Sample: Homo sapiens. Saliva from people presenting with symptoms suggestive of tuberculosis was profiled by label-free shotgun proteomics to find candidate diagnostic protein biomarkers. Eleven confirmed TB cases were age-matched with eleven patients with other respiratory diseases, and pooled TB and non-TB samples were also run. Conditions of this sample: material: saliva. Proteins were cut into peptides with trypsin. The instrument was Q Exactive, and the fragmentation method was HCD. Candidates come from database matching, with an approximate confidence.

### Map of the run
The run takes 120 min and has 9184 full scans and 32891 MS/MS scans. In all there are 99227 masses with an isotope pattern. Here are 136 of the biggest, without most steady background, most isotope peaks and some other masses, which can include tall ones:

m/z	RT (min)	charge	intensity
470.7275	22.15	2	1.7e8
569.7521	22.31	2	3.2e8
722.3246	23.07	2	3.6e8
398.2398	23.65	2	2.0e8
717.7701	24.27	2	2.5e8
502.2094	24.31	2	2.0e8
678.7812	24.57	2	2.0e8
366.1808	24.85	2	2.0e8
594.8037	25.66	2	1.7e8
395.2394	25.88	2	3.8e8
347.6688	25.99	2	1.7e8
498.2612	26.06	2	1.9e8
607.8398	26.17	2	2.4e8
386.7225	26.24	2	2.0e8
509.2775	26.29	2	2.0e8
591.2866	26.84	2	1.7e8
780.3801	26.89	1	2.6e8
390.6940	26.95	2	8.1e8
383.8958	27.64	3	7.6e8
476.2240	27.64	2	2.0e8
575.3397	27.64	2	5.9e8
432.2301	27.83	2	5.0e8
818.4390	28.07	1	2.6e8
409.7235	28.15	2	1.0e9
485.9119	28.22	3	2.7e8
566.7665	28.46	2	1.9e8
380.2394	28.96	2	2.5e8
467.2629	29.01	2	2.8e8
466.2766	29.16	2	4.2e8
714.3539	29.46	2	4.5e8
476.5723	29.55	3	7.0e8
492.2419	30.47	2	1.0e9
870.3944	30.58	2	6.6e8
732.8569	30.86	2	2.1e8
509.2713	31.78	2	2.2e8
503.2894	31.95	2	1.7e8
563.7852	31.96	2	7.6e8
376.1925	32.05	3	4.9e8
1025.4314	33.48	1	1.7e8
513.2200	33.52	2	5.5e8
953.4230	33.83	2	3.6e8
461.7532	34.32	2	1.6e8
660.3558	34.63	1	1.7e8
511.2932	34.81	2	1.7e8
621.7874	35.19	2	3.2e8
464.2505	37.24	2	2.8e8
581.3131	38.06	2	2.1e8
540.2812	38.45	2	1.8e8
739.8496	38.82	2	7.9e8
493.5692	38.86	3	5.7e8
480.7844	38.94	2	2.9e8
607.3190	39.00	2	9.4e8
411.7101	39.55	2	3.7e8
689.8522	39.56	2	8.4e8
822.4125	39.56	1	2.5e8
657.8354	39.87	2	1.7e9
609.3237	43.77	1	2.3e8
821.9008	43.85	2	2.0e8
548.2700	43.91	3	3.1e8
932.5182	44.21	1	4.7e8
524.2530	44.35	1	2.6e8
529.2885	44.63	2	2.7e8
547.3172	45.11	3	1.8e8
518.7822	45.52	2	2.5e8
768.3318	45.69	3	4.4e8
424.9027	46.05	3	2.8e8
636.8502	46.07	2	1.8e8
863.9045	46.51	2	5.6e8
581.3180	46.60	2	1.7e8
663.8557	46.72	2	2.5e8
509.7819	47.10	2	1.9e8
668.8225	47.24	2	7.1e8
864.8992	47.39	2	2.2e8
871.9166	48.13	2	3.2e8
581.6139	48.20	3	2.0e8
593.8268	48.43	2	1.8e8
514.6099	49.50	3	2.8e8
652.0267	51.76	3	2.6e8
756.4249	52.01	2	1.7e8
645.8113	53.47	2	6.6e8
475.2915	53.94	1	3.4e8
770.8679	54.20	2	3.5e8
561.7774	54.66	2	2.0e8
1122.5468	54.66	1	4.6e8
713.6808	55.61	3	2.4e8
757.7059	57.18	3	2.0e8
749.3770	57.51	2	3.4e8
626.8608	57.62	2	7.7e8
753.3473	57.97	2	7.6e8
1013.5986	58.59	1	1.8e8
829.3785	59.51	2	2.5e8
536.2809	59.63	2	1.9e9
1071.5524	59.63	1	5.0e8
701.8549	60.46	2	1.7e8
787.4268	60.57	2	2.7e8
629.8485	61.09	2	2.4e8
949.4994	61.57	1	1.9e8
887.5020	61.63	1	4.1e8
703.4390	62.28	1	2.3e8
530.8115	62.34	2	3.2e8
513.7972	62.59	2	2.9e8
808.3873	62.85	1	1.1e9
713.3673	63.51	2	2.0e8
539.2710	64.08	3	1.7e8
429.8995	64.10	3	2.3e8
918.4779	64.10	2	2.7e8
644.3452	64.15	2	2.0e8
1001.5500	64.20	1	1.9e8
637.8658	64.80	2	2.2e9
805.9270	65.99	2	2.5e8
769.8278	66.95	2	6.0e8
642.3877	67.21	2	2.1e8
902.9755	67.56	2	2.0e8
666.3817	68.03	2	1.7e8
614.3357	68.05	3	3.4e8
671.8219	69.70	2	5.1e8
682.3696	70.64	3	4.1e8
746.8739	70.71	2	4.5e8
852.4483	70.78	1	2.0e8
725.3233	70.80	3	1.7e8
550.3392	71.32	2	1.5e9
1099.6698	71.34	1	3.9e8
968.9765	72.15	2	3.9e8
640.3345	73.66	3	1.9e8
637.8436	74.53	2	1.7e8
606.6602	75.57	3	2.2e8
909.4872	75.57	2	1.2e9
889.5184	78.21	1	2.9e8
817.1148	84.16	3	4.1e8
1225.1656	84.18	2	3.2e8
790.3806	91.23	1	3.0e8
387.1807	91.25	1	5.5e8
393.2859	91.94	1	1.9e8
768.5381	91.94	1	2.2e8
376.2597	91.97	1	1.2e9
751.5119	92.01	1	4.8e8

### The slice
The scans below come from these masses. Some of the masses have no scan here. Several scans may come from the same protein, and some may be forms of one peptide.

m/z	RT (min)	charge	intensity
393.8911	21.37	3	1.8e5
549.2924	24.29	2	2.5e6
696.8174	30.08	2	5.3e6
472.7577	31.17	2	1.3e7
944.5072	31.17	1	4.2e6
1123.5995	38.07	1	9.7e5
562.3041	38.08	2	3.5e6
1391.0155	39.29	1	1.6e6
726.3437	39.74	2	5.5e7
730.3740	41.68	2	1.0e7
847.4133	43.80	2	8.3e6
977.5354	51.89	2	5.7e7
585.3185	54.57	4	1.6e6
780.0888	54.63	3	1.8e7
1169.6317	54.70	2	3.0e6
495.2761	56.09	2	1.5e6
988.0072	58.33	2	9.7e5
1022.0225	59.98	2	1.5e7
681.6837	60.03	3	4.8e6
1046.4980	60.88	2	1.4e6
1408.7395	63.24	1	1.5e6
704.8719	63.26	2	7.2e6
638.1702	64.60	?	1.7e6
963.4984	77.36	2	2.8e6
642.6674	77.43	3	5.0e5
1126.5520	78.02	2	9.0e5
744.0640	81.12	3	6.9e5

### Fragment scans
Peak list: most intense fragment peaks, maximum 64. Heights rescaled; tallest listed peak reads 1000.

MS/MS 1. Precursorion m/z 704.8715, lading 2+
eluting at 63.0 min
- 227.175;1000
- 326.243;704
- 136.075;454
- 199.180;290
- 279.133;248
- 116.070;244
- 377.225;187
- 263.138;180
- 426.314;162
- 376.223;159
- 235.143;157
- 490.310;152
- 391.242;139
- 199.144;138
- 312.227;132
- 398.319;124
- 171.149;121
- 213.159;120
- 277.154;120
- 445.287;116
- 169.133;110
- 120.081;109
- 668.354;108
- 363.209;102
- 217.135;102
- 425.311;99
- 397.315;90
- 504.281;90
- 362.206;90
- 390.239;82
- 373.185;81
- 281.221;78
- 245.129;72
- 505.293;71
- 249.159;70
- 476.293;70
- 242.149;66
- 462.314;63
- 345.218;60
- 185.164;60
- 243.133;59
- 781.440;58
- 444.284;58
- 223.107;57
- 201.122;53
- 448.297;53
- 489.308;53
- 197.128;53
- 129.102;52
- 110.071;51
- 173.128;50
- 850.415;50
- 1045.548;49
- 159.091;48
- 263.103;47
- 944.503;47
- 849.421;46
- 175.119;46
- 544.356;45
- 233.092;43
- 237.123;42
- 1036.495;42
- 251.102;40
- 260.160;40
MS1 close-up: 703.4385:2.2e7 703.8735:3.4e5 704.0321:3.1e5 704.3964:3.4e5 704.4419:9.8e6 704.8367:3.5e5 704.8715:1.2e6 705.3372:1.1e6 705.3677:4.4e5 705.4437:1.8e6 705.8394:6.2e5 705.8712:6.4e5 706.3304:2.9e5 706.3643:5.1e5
Candidate sequences:
1. YSLTYIYTGLSK	0.90
Identified fragments: 505.293: y5 | 668.354: y6 | 781.440: y7 | 944.503: y8 | 1045.548: y9 | 251.102: b2 | 129.102: y1-H2O | 233.092: b2-H2O | 223.107: a2 | 136.075: imm. Y

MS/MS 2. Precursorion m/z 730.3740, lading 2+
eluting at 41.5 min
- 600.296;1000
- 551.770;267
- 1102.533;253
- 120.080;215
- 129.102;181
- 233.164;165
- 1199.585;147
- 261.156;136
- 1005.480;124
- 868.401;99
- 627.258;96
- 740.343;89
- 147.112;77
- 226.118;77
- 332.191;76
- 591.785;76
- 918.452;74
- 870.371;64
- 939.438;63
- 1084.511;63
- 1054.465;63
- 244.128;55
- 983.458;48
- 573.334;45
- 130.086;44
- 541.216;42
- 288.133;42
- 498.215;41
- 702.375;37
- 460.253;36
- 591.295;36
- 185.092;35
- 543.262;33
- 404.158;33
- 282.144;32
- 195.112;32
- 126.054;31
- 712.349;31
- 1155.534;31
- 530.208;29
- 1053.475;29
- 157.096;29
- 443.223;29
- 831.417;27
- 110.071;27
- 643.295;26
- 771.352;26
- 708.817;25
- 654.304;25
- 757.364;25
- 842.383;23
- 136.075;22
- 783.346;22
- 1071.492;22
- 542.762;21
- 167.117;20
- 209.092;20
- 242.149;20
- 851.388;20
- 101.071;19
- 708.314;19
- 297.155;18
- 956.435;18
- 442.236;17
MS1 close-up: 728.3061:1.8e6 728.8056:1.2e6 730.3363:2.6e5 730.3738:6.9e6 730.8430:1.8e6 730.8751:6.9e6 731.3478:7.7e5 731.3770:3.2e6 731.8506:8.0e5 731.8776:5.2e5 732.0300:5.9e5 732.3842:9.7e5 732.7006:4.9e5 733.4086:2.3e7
Candidate sequences:
1. LFPPSSEELQANK	0.99
Identified fragments: 147.112: y1 | 332.191: y3 | 460.253: y4 | 573.334: y5 | 702.375: y6 | 831.417: y7 | 918.452: y8 | 1005.480: y9 | 1102.533: y10 | 551.770: y10^2 | 600.296: y11^2 | 261.156: b2 | 1199.585: b11 | 129.102: y1-H2O | 130.086: y1-NH3 | 244.128: y2-NH3 | 442.236: y4-H2O | 443.223: y4-NH3 | 542.762: y10-H2O^2 | 543.262: y10-NH3^2 | 591.295: y11-H2O^2 | 591.785: y11-NH3^2 | 233.164: a2 | 157.096: int. PS-CO | 167.117: int. PP-CO | 185.092: int. PS | 195.112: int. PP | 242.149: int. LQ | 282.144: int. PPS | 498.215: int. PPSSE | 530.208: int. PSSEE | 627.258: int. PPSSEE | 643.295: int. PSSEEL | 101.071: imm. Q | 120.080: imm. F

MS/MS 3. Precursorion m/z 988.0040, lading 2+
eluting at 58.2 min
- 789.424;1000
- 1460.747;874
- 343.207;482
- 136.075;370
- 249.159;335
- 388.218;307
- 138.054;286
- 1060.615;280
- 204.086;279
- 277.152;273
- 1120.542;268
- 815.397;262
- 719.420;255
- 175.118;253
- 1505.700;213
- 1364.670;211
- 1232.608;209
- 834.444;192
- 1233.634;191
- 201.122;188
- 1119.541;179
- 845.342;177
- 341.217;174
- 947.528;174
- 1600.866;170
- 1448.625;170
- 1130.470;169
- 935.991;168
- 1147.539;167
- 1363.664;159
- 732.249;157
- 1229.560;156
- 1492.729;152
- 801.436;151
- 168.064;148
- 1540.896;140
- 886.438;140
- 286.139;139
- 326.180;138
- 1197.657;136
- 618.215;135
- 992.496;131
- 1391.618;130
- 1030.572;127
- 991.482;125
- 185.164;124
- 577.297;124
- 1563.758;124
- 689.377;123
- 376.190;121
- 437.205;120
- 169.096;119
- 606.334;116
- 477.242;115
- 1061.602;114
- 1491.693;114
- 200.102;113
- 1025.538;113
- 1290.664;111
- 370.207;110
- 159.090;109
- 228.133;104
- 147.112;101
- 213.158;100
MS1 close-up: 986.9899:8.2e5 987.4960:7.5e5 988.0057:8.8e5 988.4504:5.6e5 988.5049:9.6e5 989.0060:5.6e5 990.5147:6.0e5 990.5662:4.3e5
Candidate sequences:
1. LVQAAQ[+0.9840]MLQSDPYSVPAR	0.95
Identified fragments: 175.118: y1 | 343.207: y3 | 789.424: y7 | 991.482: y9 | 1119.541: y10 | 1232.608: y11 | 1363.664: y12 | 1492.729: y13 | 1563.758: y14 | 213.158: b2 | 341.217: b3 | 326.180: y3-NH3 | 886.438: y8-H2O | 185.164: a2 | 370.207: int. VQAA | 136.075: imm. Y | 1364.670: y12 M+1

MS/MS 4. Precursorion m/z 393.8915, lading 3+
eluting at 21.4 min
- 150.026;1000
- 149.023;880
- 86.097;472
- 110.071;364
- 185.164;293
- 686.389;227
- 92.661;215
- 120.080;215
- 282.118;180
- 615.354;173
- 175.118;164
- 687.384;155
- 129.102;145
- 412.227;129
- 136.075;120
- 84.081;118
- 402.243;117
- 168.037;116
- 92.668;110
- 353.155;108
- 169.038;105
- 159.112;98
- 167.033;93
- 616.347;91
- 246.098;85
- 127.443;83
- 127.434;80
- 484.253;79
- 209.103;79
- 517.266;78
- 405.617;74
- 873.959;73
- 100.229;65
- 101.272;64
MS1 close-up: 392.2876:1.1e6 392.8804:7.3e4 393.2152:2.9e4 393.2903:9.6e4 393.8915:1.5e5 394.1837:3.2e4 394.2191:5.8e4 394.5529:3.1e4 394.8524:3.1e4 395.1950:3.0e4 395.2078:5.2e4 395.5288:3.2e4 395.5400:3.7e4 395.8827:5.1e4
Candidate sequences:
1. VIGSHAVNGVAR	0.99
Identified fragments: 175.118: y1 | 402.243: y4 | 615.354: y6 | 686.389: y7 | 412.227: y8^2 | 484.253: y10^2 | 185.164: a2 | 282.118: int. GSH | 353.155: int. GSHA | 86.097: imm. L/I | 110.071: imm. H

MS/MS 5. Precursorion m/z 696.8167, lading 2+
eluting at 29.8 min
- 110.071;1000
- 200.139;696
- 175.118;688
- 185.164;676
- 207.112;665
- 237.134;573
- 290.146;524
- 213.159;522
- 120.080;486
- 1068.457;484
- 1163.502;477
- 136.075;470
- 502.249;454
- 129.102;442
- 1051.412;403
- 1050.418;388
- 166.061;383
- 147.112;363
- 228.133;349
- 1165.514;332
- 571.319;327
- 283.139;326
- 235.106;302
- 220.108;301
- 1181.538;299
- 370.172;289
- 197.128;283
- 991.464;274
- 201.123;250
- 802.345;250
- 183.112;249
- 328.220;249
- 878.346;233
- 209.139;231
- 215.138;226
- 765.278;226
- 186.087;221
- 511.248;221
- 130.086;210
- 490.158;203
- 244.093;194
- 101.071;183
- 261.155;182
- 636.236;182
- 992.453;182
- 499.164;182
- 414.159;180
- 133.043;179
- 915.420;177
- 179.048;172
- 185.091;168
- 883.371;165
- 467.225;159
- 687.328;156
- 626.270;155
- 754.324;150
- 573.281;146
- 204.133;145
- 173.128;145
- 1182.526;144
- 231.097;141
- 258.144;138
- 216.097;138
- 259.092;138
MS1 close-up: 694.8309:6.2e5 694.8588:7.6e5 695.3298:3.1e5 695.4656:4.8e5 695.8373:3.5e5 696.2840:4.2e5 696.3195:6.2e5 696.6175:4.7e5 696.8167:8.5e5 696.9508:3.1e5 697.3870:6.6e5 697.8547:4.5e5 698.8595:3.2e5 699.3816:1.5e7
Candidate sequences: not identified

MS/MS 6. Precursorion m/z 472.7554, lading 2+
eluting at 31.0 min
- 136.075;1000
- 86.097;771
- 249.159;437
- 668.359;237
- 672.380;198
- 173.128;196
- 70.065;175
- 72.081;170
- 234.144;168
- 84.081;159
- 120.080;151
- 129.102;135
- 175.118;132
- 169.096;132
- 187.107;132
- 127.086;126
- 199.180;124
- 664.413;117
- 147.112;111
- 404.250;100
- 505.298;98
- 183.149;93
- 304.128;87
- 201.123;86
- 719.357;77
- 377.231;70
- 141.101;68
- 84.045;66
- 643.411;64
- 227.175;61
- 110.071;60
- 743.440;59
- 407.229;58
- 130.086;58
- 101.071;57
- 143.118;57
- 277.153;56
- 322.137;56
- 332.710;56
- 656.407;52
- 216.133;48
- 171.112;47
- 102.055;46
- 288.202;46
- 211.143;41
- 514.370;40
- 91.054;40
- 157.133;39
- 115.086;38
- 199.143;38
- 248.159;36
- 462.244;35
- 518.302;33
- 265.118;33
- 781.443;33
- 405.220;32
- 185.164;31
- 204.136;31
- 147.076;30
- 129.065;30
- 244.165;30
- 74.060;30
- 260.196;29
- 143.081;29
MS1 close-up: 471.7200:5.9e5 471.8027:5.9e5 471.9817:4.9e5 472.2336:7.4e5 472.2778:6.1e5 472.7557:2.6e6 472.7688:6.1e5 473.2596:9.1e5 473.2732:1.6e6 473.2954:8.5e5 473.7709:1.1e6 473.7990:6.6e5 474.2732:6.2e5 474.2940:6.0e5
Relative to scan 1, this peptide measures about 464.23 Da lighter. The peaks in common include scan 1's y5, y6 and y7.
Candidate sequences:
1. YIYTGLSK	0.99
Identified fragments: 147.112: y1 | 234.144: y2 | 404.250: y4 | 505.298: y5 | 668.359: y6 | 781.443: y7 | 277.153: b2 | 129.102: y1-H2O | 130.086: y1-NH3 | 216.133: y2-H2O | 249.159: a2 | 143.118: int. GL-CO | 171.112: int. GL | 173.128: int. LS-CO | 201.123: int. LS | 265.118: int. YT | 304.128: int. YTG-H2O | 322.137: int. YTG | 74.060: imm. T | 84.081: imm. K-NH3 | 86.097: imm. L/I | 136.075: imm. Y

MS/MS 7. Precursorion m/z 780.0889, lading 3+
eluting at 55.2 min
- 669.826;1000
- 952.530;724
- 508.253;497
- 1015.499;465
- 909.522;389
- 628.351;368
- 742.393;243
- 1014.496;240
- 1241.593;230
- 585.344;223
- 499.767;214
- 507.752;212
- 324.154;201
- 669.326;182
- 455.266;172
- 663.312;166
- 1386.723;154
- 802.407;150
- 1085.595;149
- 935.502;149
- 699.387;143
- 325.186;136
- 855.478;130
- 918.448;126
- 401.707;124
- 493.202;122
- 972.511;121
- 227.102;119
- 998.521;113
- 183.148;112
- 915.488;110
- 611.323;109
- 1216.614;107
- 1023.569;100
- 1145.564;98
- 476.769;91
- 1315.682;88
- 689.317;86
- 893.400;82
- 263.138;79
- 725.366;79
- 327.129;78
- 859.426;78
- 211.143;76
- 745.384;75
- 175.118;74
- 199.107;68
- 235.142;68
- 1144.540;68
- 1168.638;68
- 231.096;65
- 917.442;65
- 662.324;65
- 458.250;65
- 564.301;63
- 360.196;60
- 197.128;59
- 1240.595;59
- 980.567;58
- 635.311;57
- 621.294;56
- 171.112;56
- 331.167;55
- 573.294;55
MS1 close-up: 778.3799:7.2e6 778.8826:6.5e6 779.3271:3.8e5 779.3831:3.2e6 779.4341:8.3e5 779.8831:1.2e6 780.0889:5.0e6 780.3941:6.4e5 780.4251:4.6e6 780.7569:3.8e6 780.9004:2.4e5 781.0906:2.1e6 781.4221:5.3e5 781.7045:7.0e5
Candidate sequences:
1. VAPEEHPVLLTEAPLNPK[+43.0058]ANR	0.90
Identified fragments: 175.118: y1 | 360.196: y3 | 628.351: y5 | 742.393: y6 | 855.478: y7 | 952.530: y8 | 476.769: y8^2 | 1023.569: y9 | 171.112: b2 | 663.312: b6 | 859.426: b8 | 972.511: b9 | 1085.595: b10 | 1315.682: b12 | 1386.723: b13 | 611.323: y5-NH3 | 725.366: y6-NH3 | 935.502: y8-NH3 | 1168.638: b11-H2O | 635.311: a6 | 325.186: int. PLN | 493.202: int. PEEH

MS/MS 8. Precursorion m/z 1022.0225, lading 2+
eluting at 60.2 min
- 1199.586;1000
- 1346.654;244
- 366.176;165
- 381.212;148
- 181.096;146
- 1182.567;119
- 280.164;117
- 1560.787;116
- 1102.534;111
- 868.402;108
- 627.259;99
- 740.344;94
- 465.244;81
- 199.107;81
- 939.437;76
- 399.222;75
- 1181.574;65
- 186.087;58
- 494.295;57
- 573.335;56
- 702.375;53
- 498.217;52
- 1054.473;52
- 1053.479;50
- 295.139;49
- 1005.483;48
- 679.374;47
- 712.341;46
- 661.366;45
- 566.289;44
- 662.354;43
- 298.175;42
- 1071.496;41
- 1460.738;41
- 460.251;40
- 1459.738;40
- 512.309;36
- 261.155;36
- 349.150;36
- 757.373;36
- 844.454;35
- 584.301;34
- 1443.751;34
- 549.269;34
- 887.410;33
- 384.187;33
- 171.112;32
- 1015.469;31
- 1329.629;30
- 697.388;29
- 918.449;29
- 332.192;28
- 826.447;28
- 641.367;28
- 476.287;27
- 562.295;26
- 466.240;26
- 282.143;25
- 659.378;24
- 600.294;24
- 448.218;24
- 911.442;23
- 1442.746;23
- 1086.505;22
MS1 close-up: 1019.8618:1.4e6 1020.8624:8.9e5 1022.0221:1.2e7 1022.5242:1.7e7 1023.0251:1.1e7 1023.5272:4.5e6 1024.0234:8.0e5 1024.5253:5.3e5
Relative to scan 2, this peptide measures about 583.30 Da heavier. The peaks in common include that scan's y3, y4, y5, y6, y8, y9, y10 and y11^2. Shifted by that mass: scan 2's b2 to 844.454 (b8 here).
Candidate sequences:
1. ANPTVTLFPPSSEELQANK	0.99
Identified fragments: 261.155: y2 | 332.192: y3 | 460.251: y4 | 573.335: y5 | 702.375: y6 | 918.449: y8 | 1005.483: y9 | 1102.534: y10 | 1199.586: y11 | 600.294: y11^2 | 1346.654: y12 | 1459.738: y13 | 1560.787: y14 | 186.087: b2 | 384.187: b4 | 584.301: b6 | 697.388: b7 | 844.454: b8 | 1181.574: y11-H2O | 1182.567: y11-NH3 | 1329.629: y12-NH3 | 366.176: b4-H2O | 465.244: b5-H2O | 566.289: b6-H2O | 679.374: b7-H2O | 826.447: b8-H2O | 171.112: int. PT-CO | 181.096: int. PT-H2O | 199.107: int. PT | 280.164: int. PTV-H2O | 282.143: int. PPS | 298.175: int. PTV | 399.222: int. PTVT | 498.217: int. PPSSE | 512.309: int. PTVTL | 627.259: int. PPSSEE | 659.378: int. PTVTLF | 1460.738: y13 M+1

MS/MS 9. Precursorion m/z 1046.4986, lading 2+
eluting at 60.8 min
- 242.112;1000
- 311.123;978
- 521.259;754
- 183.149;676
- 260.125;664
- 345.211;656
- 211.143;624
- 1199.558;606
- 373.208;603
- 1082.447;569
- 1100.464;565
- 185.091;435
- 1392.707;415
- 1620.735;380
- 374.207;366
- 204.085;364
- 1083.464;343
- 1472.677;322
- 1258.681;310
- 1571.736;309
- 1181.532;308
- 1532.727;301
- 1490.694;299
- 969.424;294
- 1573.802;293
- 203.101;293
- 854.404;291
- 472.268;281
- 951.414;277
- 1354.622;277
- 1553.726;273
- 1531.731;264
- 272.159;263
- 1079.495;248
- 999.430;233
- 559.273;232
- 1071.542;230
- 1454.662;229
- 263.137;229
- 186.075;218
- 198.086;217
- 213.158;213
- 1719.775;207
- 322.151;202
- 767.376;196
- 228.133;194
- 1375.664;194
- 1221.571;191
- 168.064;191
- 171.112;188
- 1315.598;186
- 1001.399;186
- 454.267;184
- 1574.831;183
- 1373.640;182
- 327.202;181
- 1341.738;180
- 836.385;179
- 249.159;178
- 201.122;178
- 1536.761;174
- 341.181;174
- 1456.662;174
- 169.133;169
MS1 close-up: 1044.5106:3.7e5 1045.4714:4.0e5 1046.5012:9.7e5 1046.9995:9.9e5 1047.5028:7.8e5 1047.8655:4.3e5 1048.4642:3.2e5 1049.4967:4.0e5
Candidate sequences:
1. TTGIVMDSGDGVTHTVPIYE	0.90
Identified fragments: 311.123: y2 | 521.259: y4 | 1620.735: y15 | 1719.775: y16 | 203.101: b2 | 260.125: b3 | 373.208: b4 | 472.268: b5 | 1472.677: b15 | 1571.736: b16 | 185.091: b2-H2O | 242.112: b3-H2O | 454.267: b5-H2O | 1454.662: b15-H2O | 1553.726: b16-H2O | 345.211: a4 | 272.159: int. TGI | 374.207: int. PIY

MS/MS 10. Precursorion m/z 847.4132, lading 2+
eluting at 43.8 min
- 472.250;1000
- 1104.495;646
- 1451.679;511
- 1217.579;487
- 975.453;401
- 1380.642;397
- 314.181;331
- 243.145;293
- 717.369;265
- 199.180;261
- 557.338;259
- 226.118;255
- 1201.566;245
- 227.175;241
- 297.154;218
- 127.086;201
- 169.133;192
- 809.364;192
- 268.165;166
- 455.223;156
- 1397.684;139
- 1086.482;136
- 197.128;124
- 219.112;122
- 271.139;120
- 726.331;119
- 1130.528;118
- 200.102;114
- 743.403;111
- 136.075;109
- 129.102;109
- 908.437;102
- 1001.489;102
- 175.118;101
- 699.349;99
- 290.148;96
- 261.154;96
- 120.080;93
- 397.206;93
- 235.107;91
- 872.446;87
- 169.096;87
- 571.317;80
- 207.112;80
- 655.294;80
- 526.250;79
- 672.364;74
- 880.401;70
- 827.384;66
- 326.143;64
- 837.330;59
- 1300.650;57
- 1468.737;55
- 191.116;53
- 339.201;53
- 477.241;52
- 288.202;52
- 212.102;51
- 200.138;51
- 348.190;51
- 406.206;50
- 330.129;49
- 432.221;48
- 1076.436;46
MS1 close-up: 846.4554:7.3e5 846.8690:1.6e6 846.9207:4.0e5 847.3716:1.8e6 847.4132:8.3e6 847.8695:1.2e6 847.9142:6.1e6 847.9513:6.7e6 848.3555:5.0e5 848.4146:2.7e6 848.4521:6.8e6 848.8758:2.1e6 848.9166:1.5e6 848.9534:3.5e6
Candidate sequences:
1. AK[+43.0058]AYLEEEC[+57.0215]PATLR	0.80
2. [+43.0058]-AKAYLEEEC[+57.0215]PATLR	0.10
Positional isomers that this scan does not fully resolve.
Identified fragments for the first candidate: 175.118: y1 | 288.202: y2 | 557.338: y5 | 717.369: y6 | 975.453: y8 | 1104.495: y9 | 1217.579: y10 | 1380.642: y11 | 1451.679: y12 | 243.145: b2 | 314.181: b3 | 477.241: b4 | 1086.482: y9-H2O | 226.118: b2-NH3 | 297.154: b3-NH3 | 169.096: int. PA | 207.112: int. AY-CO | 235.107: int. AY | 348.190: int. AYL | 406.206: int. K[+43.0058]AY | 136.075: imm. Y

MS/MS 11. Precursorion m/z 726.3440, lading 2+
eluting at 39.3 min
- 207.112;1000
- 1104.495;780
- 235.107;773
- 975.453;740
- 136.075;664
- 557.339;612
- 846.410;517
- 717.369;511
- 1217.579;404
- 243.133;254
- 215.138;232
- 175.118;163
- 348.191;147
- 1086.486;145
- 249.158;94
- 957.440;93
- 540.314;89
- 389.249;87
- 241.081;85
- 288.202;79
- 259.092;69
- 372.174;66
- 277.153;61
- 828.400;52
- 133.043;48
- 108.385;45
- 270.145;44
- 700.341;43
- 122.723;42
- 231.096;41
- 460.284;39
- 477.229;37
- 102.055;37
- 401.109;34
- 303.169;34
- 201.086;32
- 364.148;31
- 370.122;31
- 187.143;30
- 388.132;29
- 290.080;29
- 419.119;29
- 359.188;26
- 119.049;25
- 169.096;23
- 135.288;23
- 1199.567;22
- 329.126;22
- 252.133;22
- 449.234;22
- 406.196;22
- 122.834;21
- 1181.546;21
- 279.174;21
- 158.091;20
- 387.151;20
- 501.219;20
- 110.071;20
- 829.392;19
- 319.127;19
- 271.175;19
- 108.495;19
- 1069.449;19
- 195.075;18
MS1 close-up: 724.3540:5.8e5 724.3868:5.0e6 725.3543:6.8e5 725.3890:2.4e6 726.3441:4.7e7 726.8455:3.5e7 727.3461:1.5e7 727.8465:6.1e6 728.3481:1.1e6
Candidate sequences:
1. AYLEEEC[+57.0215]PATLR	0.99
Identified fragments: 175.118: y1 | 288.202: y2 | 389.249: y3 | 460.284: y4 | 557.339: y5 | 717.369: y6 | 359.188: y6^2 | 846.410: y7 | 975.453: y8 | 1104.495: y9 | 1217.579: y10 | 235.107: b2 | 348.191: b3 | 477.229: b4 | 158.091: y1-NH3 | 271.175: y2-NH3 | 540.314: y5-NH3 | 700.341: y6-NH3 | 828.400: y7-H2O | 829.392: y7-NH3 | 957.440: y8-H2O | 1086.486: y9-H2O | 1199.567: y10-H2O | 207.112: a2 | 169.096: int. PA | 187.143: int. TL-CO | 215.138: int. TL | 231.096: int. EE-CO | 241.081: int. EE-H2O | 243.133: int. LE | 249.158: int. YL-CO | 252.133: int. PAT-H2O | 259.092: int. EE | 270.145: int. PAT | 277.153: int. YL | 290.080: int. EC[+57.0215] | 329.126: int. C[+57.0215]PA | 370.122: int. EEE-H2O | 372.174: int. LEE | 388.132: int. EEE | 401.109: int. EEC[+57.0215]-H2O | 406.196: int. YLE | 419.119: int. EEC[+57.0215] | 501.219: int. LEEE | 102.055: imm. E | 133.043: imm. C(cam) | 136.075: imm. Y

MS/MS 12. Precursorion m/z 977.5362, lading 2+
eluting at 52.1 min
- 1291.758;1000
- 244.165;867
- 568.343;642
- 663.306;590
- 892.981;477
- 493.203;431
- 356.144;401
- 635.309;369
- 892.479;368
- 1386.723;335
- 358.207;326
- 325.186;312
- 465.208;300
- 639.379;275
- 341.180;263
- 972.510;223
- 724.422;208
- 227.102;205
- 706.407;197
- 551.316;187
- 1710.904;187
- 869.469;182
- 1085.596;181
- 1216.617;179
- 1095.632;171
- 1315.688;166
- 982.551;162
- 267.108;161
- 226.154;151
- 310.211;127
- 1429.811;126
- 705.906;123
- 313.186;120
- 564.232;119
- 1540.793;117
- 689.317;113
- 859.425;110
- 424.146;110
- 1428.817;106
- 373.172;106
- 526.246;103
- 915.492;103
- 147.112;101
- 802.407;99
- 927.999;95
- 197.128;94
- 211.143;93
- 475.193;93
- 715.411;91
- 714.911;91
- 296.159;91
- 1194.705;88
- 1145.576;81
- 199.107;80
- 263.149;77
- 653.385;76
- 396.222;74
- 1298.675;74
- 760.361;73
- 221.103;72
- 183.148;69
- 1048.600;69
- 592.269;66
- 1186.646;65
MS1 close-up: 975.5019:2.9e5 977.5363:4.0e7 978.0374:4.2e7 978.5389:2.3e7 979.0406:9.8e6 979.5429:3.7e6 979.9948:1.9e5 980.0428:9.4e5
Compared with scan 7, the neutral mass is about 384.19 Da lighter. Recurring here: that scan's b6, b8, b9, b10, b12 and b13. Moved by the same mass: scan 7's y5 to 244.165 (y2 here), y6 to 358.207 (y3 here), y8 to 568.343 (y5 here), y9 to 639.379 (y6 here).
Candidate sequences:
1. VAPEEHPVLLTEAPLNPK	0.99
Identified fragments: 147.112: y1 | 244.165: y2 | 358.207: y3 | 568.343: y5 | 639.379: y6 | 869.469: y8 | 982.551: y9 | 1095.632: y10 | 1194.705: y11 | 1291.758: y12 | 1428.817: y13 | 714.911: y13^2 | 892.479: y16^2 | 927.999: y17^2 | 526.246: b5 | 663.306: b6 | 760.361: b7 | 859.425: b8 | 972.510: b9 | 1085.596: b10 | 1186.646: b11 | 1315.688: b12 | 1386.723: b13 | 1710.904: b16 | 226.154: y2-H2O | 341.180: y3-NH3 | 551.316: y5-NH3 | 705.906: y13-H2O^2 | 635.309: a6 | 183.148: int. PL-CO | 197.128: int. PV | 199.107: int. PE-CO | 211.143: int. PL | 227.102: int. PE | 267.108: int. EH | 310.211: int. PVL | 325.186: int. PLN | 356.144: int. PEE | 396.222: int. APLN | 493.203: int. PEEH | 653.385: int. PVLLTE | 706.407: y13-H2O^2 M+1 | 715.411: y13^2 M+1 | 892.981: y16^2 M+1 | 1429.811: y13 M+1

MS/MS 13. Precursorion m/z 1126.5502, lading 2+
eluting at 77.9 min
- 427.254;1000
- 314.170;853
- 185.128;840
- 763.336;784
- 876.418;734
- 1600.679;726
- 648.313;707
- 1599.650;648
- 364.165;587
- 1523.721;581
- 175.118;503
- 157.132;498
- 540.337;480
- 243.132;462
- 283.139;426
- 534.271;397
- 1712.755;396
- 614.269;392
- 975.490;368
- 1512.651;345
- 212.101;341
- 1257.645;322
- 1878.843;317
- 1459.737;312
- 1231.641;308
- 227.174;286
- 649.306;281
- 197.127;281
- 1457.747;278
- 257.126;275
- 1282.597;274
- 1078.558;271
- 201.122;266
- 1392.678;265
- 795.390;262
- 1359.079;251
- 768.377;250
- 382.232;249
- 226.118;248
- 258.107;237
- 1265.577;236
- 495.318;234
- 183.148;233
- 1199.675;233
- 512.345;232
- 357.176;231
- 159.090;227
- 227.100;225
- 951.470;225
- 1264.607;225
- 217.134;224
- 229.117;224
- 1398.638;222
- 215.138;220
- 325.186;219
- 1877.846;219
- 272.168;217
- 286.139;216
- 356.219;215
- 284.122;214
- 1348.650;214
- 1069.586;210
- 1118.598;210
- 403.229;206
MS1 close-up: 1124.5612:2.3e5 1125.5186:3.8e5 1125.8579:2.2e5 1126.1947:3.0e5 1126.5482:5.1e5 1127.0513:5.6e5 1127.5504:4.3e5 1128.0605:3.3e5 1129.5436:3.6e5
Candidate sequences:
1. ALELLISDDC[+57.0215]FVLDNGLC[+57.0215]GK	0.99
Identified fragments: 364.165: y3 | 534.271: y5 | 648.313: y6 | 763.336: y7 | 876.418: y8 | 975.490: y9 | 1282.597: y11 | 1512.651: y13 | 1599.650: y14 | 1712.755: y15 | 185.128: b2 | 314.170: b3 | 427.254: b4 | 540.337: b5 | 1265.577: y11-NH3 | 157.132: a2 | 512.345: a5 | 201.122: int. IS | 215.138: int. LE-CO | 227.174: int. LL | 229.117: int. LD | 243.132: int. LE | 356.219: int. LEL

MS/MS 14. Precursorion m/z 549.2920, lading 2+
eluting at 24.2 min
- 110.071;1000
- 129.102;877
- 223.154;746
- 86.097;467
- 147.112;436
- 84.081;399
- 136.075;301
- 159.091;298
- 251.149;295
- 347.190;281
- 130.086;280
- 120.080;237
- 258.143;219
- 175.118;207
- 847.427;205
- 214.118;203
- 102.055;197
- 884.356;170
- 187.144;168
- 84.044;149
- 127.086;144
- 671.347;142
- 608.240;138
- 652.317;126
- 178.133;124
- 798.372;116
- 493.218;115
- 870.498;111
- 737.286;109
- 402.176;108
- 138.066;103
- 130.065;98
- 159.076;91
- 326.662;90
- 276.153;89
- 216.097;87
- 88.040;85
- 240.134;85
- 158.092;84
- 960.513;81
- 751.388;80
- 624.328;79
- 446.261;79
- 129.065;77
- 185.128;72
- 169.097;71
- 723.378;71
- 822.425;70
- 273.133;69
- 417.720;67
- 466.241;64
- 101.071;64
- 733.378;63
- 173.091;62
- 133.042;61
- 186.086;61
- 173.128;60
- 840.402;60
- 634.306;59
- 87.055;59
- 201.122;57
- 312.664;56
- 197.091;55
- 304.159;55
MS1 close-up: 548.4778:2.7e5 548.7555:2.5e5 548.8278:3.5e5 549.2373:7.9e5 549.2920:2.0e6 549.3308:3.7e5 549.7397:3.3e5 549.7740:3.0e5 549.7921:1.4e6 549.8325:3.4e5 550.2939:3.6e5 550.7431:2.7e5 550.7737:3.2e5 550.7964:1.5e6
Candidate sequences:
1. HINTWVAEK	0.99
Identified fragments: 147.112: y1 | 276.153: y2 | 347.190: y3 | 446.261: y4 | 733.378: y6 | 847.427: y7 | 960.513: y8 | 251.149: b2 | 466.241: b4 | 652.317: b5 | 326.662: b5^2 | 751.388: b6 | 822.425: b7 | 129.102: y1-H2O | 130.086: y1-NH3 | 258.143: y2-H2O | 634.306: b5-H2O | 223.154: a2 | 216.097: int. NT | 402.176: int. NTW | 84.044: imm. E-H2O | 84.081: imm. K-NH3 | 86.097: imm. L/I | 87.055: imm. N | 102.055: imm. E | 110.071: imm. H | 159.091: imm. W

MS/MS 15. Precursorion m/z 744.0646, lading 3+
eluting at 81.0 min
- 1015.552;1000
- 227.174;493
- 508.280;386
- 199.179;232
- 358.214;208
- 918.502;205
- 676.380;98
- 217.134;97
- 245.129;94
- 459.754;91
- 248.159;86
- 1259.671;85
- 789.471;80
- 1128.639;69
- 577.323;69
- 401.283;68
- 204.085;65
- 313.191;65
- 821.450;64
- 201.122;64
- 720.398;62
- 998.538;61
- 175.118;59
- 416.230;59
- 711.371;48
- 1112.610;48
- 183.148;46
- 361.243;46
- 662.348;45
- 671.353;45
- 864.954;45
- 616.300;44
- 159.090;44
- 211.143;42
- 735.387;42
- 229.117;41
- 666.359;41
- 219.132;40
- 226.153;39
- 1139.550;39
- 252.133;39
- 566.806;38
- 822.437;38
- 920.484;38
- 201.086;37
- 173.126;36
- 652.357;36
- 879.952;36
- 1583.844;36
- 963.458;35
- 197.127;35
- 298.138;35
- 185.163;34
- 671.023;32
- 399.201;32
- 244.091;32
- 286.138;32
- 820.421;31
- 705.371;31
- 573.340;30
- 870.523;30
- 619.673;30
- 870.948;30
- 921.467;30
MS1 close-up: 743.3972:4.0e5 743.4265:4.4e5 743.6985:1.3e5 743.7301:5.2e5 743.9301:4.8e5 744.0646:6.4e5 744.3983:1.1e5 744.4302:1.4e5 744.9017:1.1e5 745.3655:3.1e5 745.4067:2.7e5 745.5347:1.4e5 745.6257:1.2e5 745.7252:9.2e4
Candidate sequences:
1. ILVDVEKVDWDK[+43.0058]AWEITK	0.35
Identified fragments: 248.159: y2 | 361.243: y3 | 918.502: y7 | 459.754: y7^2 | 227.174: b2 | 870.948: b14^2 | 199.179: a2 | 159.090: imm. W

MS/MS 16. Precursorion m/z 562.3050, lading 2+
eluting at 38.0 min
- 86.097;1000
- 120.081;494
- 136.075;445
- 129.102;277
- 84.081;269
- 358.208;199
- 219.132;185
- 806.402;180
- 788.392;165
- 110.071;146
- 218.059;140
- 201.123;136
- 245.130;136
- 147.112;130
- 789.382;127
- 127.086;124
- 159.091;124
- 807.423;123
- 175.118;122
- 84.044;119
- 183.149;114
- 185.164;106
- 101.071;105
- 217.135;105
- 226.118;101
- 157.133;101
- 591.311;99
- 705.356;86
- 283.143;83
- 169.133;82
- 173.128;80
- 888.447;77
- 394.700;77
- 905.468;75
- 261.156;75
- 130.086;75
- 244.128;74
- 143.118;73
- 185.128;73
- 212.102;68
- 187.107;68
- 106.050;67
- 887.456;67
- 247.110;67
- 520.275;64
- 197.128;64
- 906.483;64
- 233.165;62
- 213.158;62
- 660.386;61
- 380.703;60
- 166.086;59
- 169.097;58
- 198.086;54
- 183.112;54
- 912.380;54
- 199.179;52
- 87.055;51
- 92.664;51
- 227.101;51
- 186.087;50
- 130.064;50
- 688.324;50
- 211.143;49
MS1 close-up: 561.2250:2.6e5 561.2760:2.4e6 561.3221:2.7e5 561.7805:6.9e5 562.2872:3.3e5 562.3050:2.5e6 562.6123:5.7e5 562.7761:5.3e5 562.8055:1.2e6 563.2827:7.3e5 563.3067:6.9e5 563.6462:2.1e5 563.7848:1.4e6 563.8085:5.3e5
Candidate sequences:
1. KDLYANTVLS	0.99
Identified fragments: 106.050: y1 | 219.132: y2 | 244.128: b2 | 520.275: b4 | 591.311: b5 | 705.356: b6 | 806.402: b7 | 905.468: b8 | 201.123: y2-H2O | 226.118: b2-H2O | 227.101: b2-NH3 | 688.324: b6-NH3 | 788.392: b7-H2O | 789.382: b7-NH3 | 394.700: b7-H2O^2 | 887.456: b8-H2O | 888.447: b8-NH3 | 185.164: int. VL-CO | 186.087: int. AN | 213.158: int. VL | 84.081: imm. K-NH3 | 86.097: imm. L/I | 87.055: imm. N | 136.075: imm. Y

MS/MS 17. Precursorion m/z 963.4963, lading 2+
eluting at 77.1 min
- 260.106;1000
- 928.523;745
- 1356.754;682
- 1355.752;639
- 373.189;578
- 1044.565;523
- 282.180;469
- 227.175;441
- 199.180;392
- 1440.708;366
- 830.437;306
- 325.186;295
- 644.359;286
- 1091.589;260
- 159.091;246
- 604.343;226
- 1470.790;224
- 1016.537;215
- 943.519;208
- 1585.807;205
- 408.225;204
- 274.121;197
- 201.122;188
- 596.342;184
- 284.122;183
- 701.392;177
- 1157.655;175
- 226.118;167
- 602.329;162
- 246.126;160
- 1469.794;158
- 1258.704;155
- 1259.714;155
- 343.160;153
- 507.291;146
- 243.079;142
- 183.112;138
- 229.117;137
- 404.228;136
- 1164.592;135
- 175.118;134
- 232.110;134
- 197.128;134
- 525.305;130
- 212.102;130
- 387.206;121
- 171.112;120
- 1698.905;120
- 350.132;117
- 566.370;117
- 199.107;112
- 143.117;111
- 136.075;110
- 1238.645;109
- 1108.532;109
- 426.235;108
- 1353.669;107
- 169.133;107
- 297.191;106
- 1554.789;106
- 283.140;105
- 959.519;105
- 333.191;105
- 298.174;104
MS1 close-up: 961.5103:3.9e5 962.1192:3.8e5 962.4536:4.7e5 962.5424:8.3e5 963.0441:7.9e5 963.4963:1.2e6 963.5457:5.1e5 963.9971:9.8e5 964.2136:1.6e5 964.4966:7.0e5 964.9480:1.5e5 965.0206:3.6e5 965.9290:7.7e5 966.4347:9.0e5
Candidate sequences:
1. VC[+57.0215]LISDFYPGAVTVAWK	0.99
Identified fragments: 333.191: y2 | 404.228: y3 | 604.343: y5 | 928.523: y9 | 1091.589: y10 | 1238.645: y11 | 1353.669: y12 | 1440.708: y13 | 260.106: b2 | 373.189: b3 | 232.110: a2 | 226.118: int. PGA | 325.186: int. PGAV | 350.132: int. SDF | 387.206: int. C[+57.0215]LI | 426.235: int. PGAVT | 525.305: int. PGAVTV | 136.075: imm. Y | 159.091: imm. W

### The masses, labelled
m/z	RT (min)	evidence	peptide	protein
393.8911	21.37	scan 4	VIGSHAVNGVAR	PYGB
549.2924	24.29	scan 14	HINTWVAEK	SERPINB6
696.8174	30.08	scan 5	no label	-
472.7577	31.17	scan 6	YIYTGLSK	AZGP1
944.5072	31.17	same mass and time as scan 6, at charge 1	YIYTGLSK	AZGP1
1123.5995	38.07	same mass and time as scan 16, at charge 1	KDLYANTVLS	ACTG1 (or a close relative)
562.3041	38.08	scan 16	KDLYANTVLS	ACTG1 (or a close relative)
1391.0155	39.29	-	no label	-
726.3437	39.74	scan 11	AYLEEEC[+57.0215]PATLR	AZGP1
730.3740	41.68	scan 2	LFPPSSEELQANK	Immunoglobulin lambda-1 light chain (P0DOX8) (or a close relative)
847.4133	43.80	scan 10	AK[+43.0058]AYLEEEC[+57.0215]PATLR (site uncertain)	AZGP1
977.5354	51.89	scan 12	VAPEEHPVLLTEAPLNPK	ACTG1 (or a close relative)
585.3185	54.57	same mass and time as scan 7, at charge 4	VAPEEHPVLLTEAPLNPK[+43.0058]ANR	ACTG1 (or a close relative)
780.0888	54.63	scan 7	VAPEEHPVLLTEAPLNPK[+43.0058]ANR	ACTG1 (or a close relative)
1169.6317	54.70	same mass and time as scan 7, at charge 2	VAPEEHPVLLTEAPLNPK[+43.0058]ANR	ACTG1 (or a close relative)
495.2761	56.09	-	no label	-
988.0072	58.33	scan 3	LVQAAQ[+0.9840]MLQSDPYSVPAR	VCL
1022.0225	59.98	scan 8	ANPTVTLFPPSSEELQANK	Immunoglobulin lambda-1 light chain (P0DOX8) (or a close relative)
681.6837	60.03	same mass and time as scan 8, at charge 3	ANPTVTLFPPSSEELQANK	Immunoglobulin lambda-1 light chain (P0DOX8) (or a close relative)
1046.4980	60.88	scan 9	TTGIVMDSGDGVTHTVPIYE	ACTG1 (or a close relative)
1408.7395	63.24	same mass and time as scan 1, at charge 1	YSLTYIYTGLSK	AZGP1
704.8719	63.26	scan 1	YSLTYIYTGLSK	AZGP1
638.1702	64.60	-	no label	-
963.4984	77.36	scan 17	VC[+57.0215]LISDFYPGAVTVAWK	Immunoglobulin lambda-1 light chain (P0DOX8) (or a close relative)
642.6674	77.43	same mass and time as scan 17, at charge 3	VC[+57.0215]LISDFYPGAVTVAWK	Immunoglobulin lambda-1 light chain (P0DOX8) (or a close relative)
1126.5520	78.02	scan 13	ALELLISDDC[+57.0215]FVLDNGLC[+57.0215]GK	CAPG
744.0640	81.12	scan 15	ILVDVEKVDWDK[+43.0058]AWEITK (only a guess)	PYGB, if the peptide is right

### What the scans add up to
- Scans 1, 6, 10 and 11: 4 peptides of Zinc-alpha-2-glycoprotein (AZGP1, P25311). These scans cover residues 28-39 and 178-191 of its 298 residues.
- Scans 2, 8 and 17: 3 peptides of Immunoglobulin lambda-1 light chain (P0DOX8). These scans cover residues 115-133 and 137-153 of its 216 residues. Each could also come from a close relative.
- Scans 7, 9, 12 and 16: 4 peptides of Actin, cytoplasmic 2 (ACTG1, P63261). These scans cover residues 96-116, 148-167 and 291-300 of its 375 residues. Each could also come from a close relative.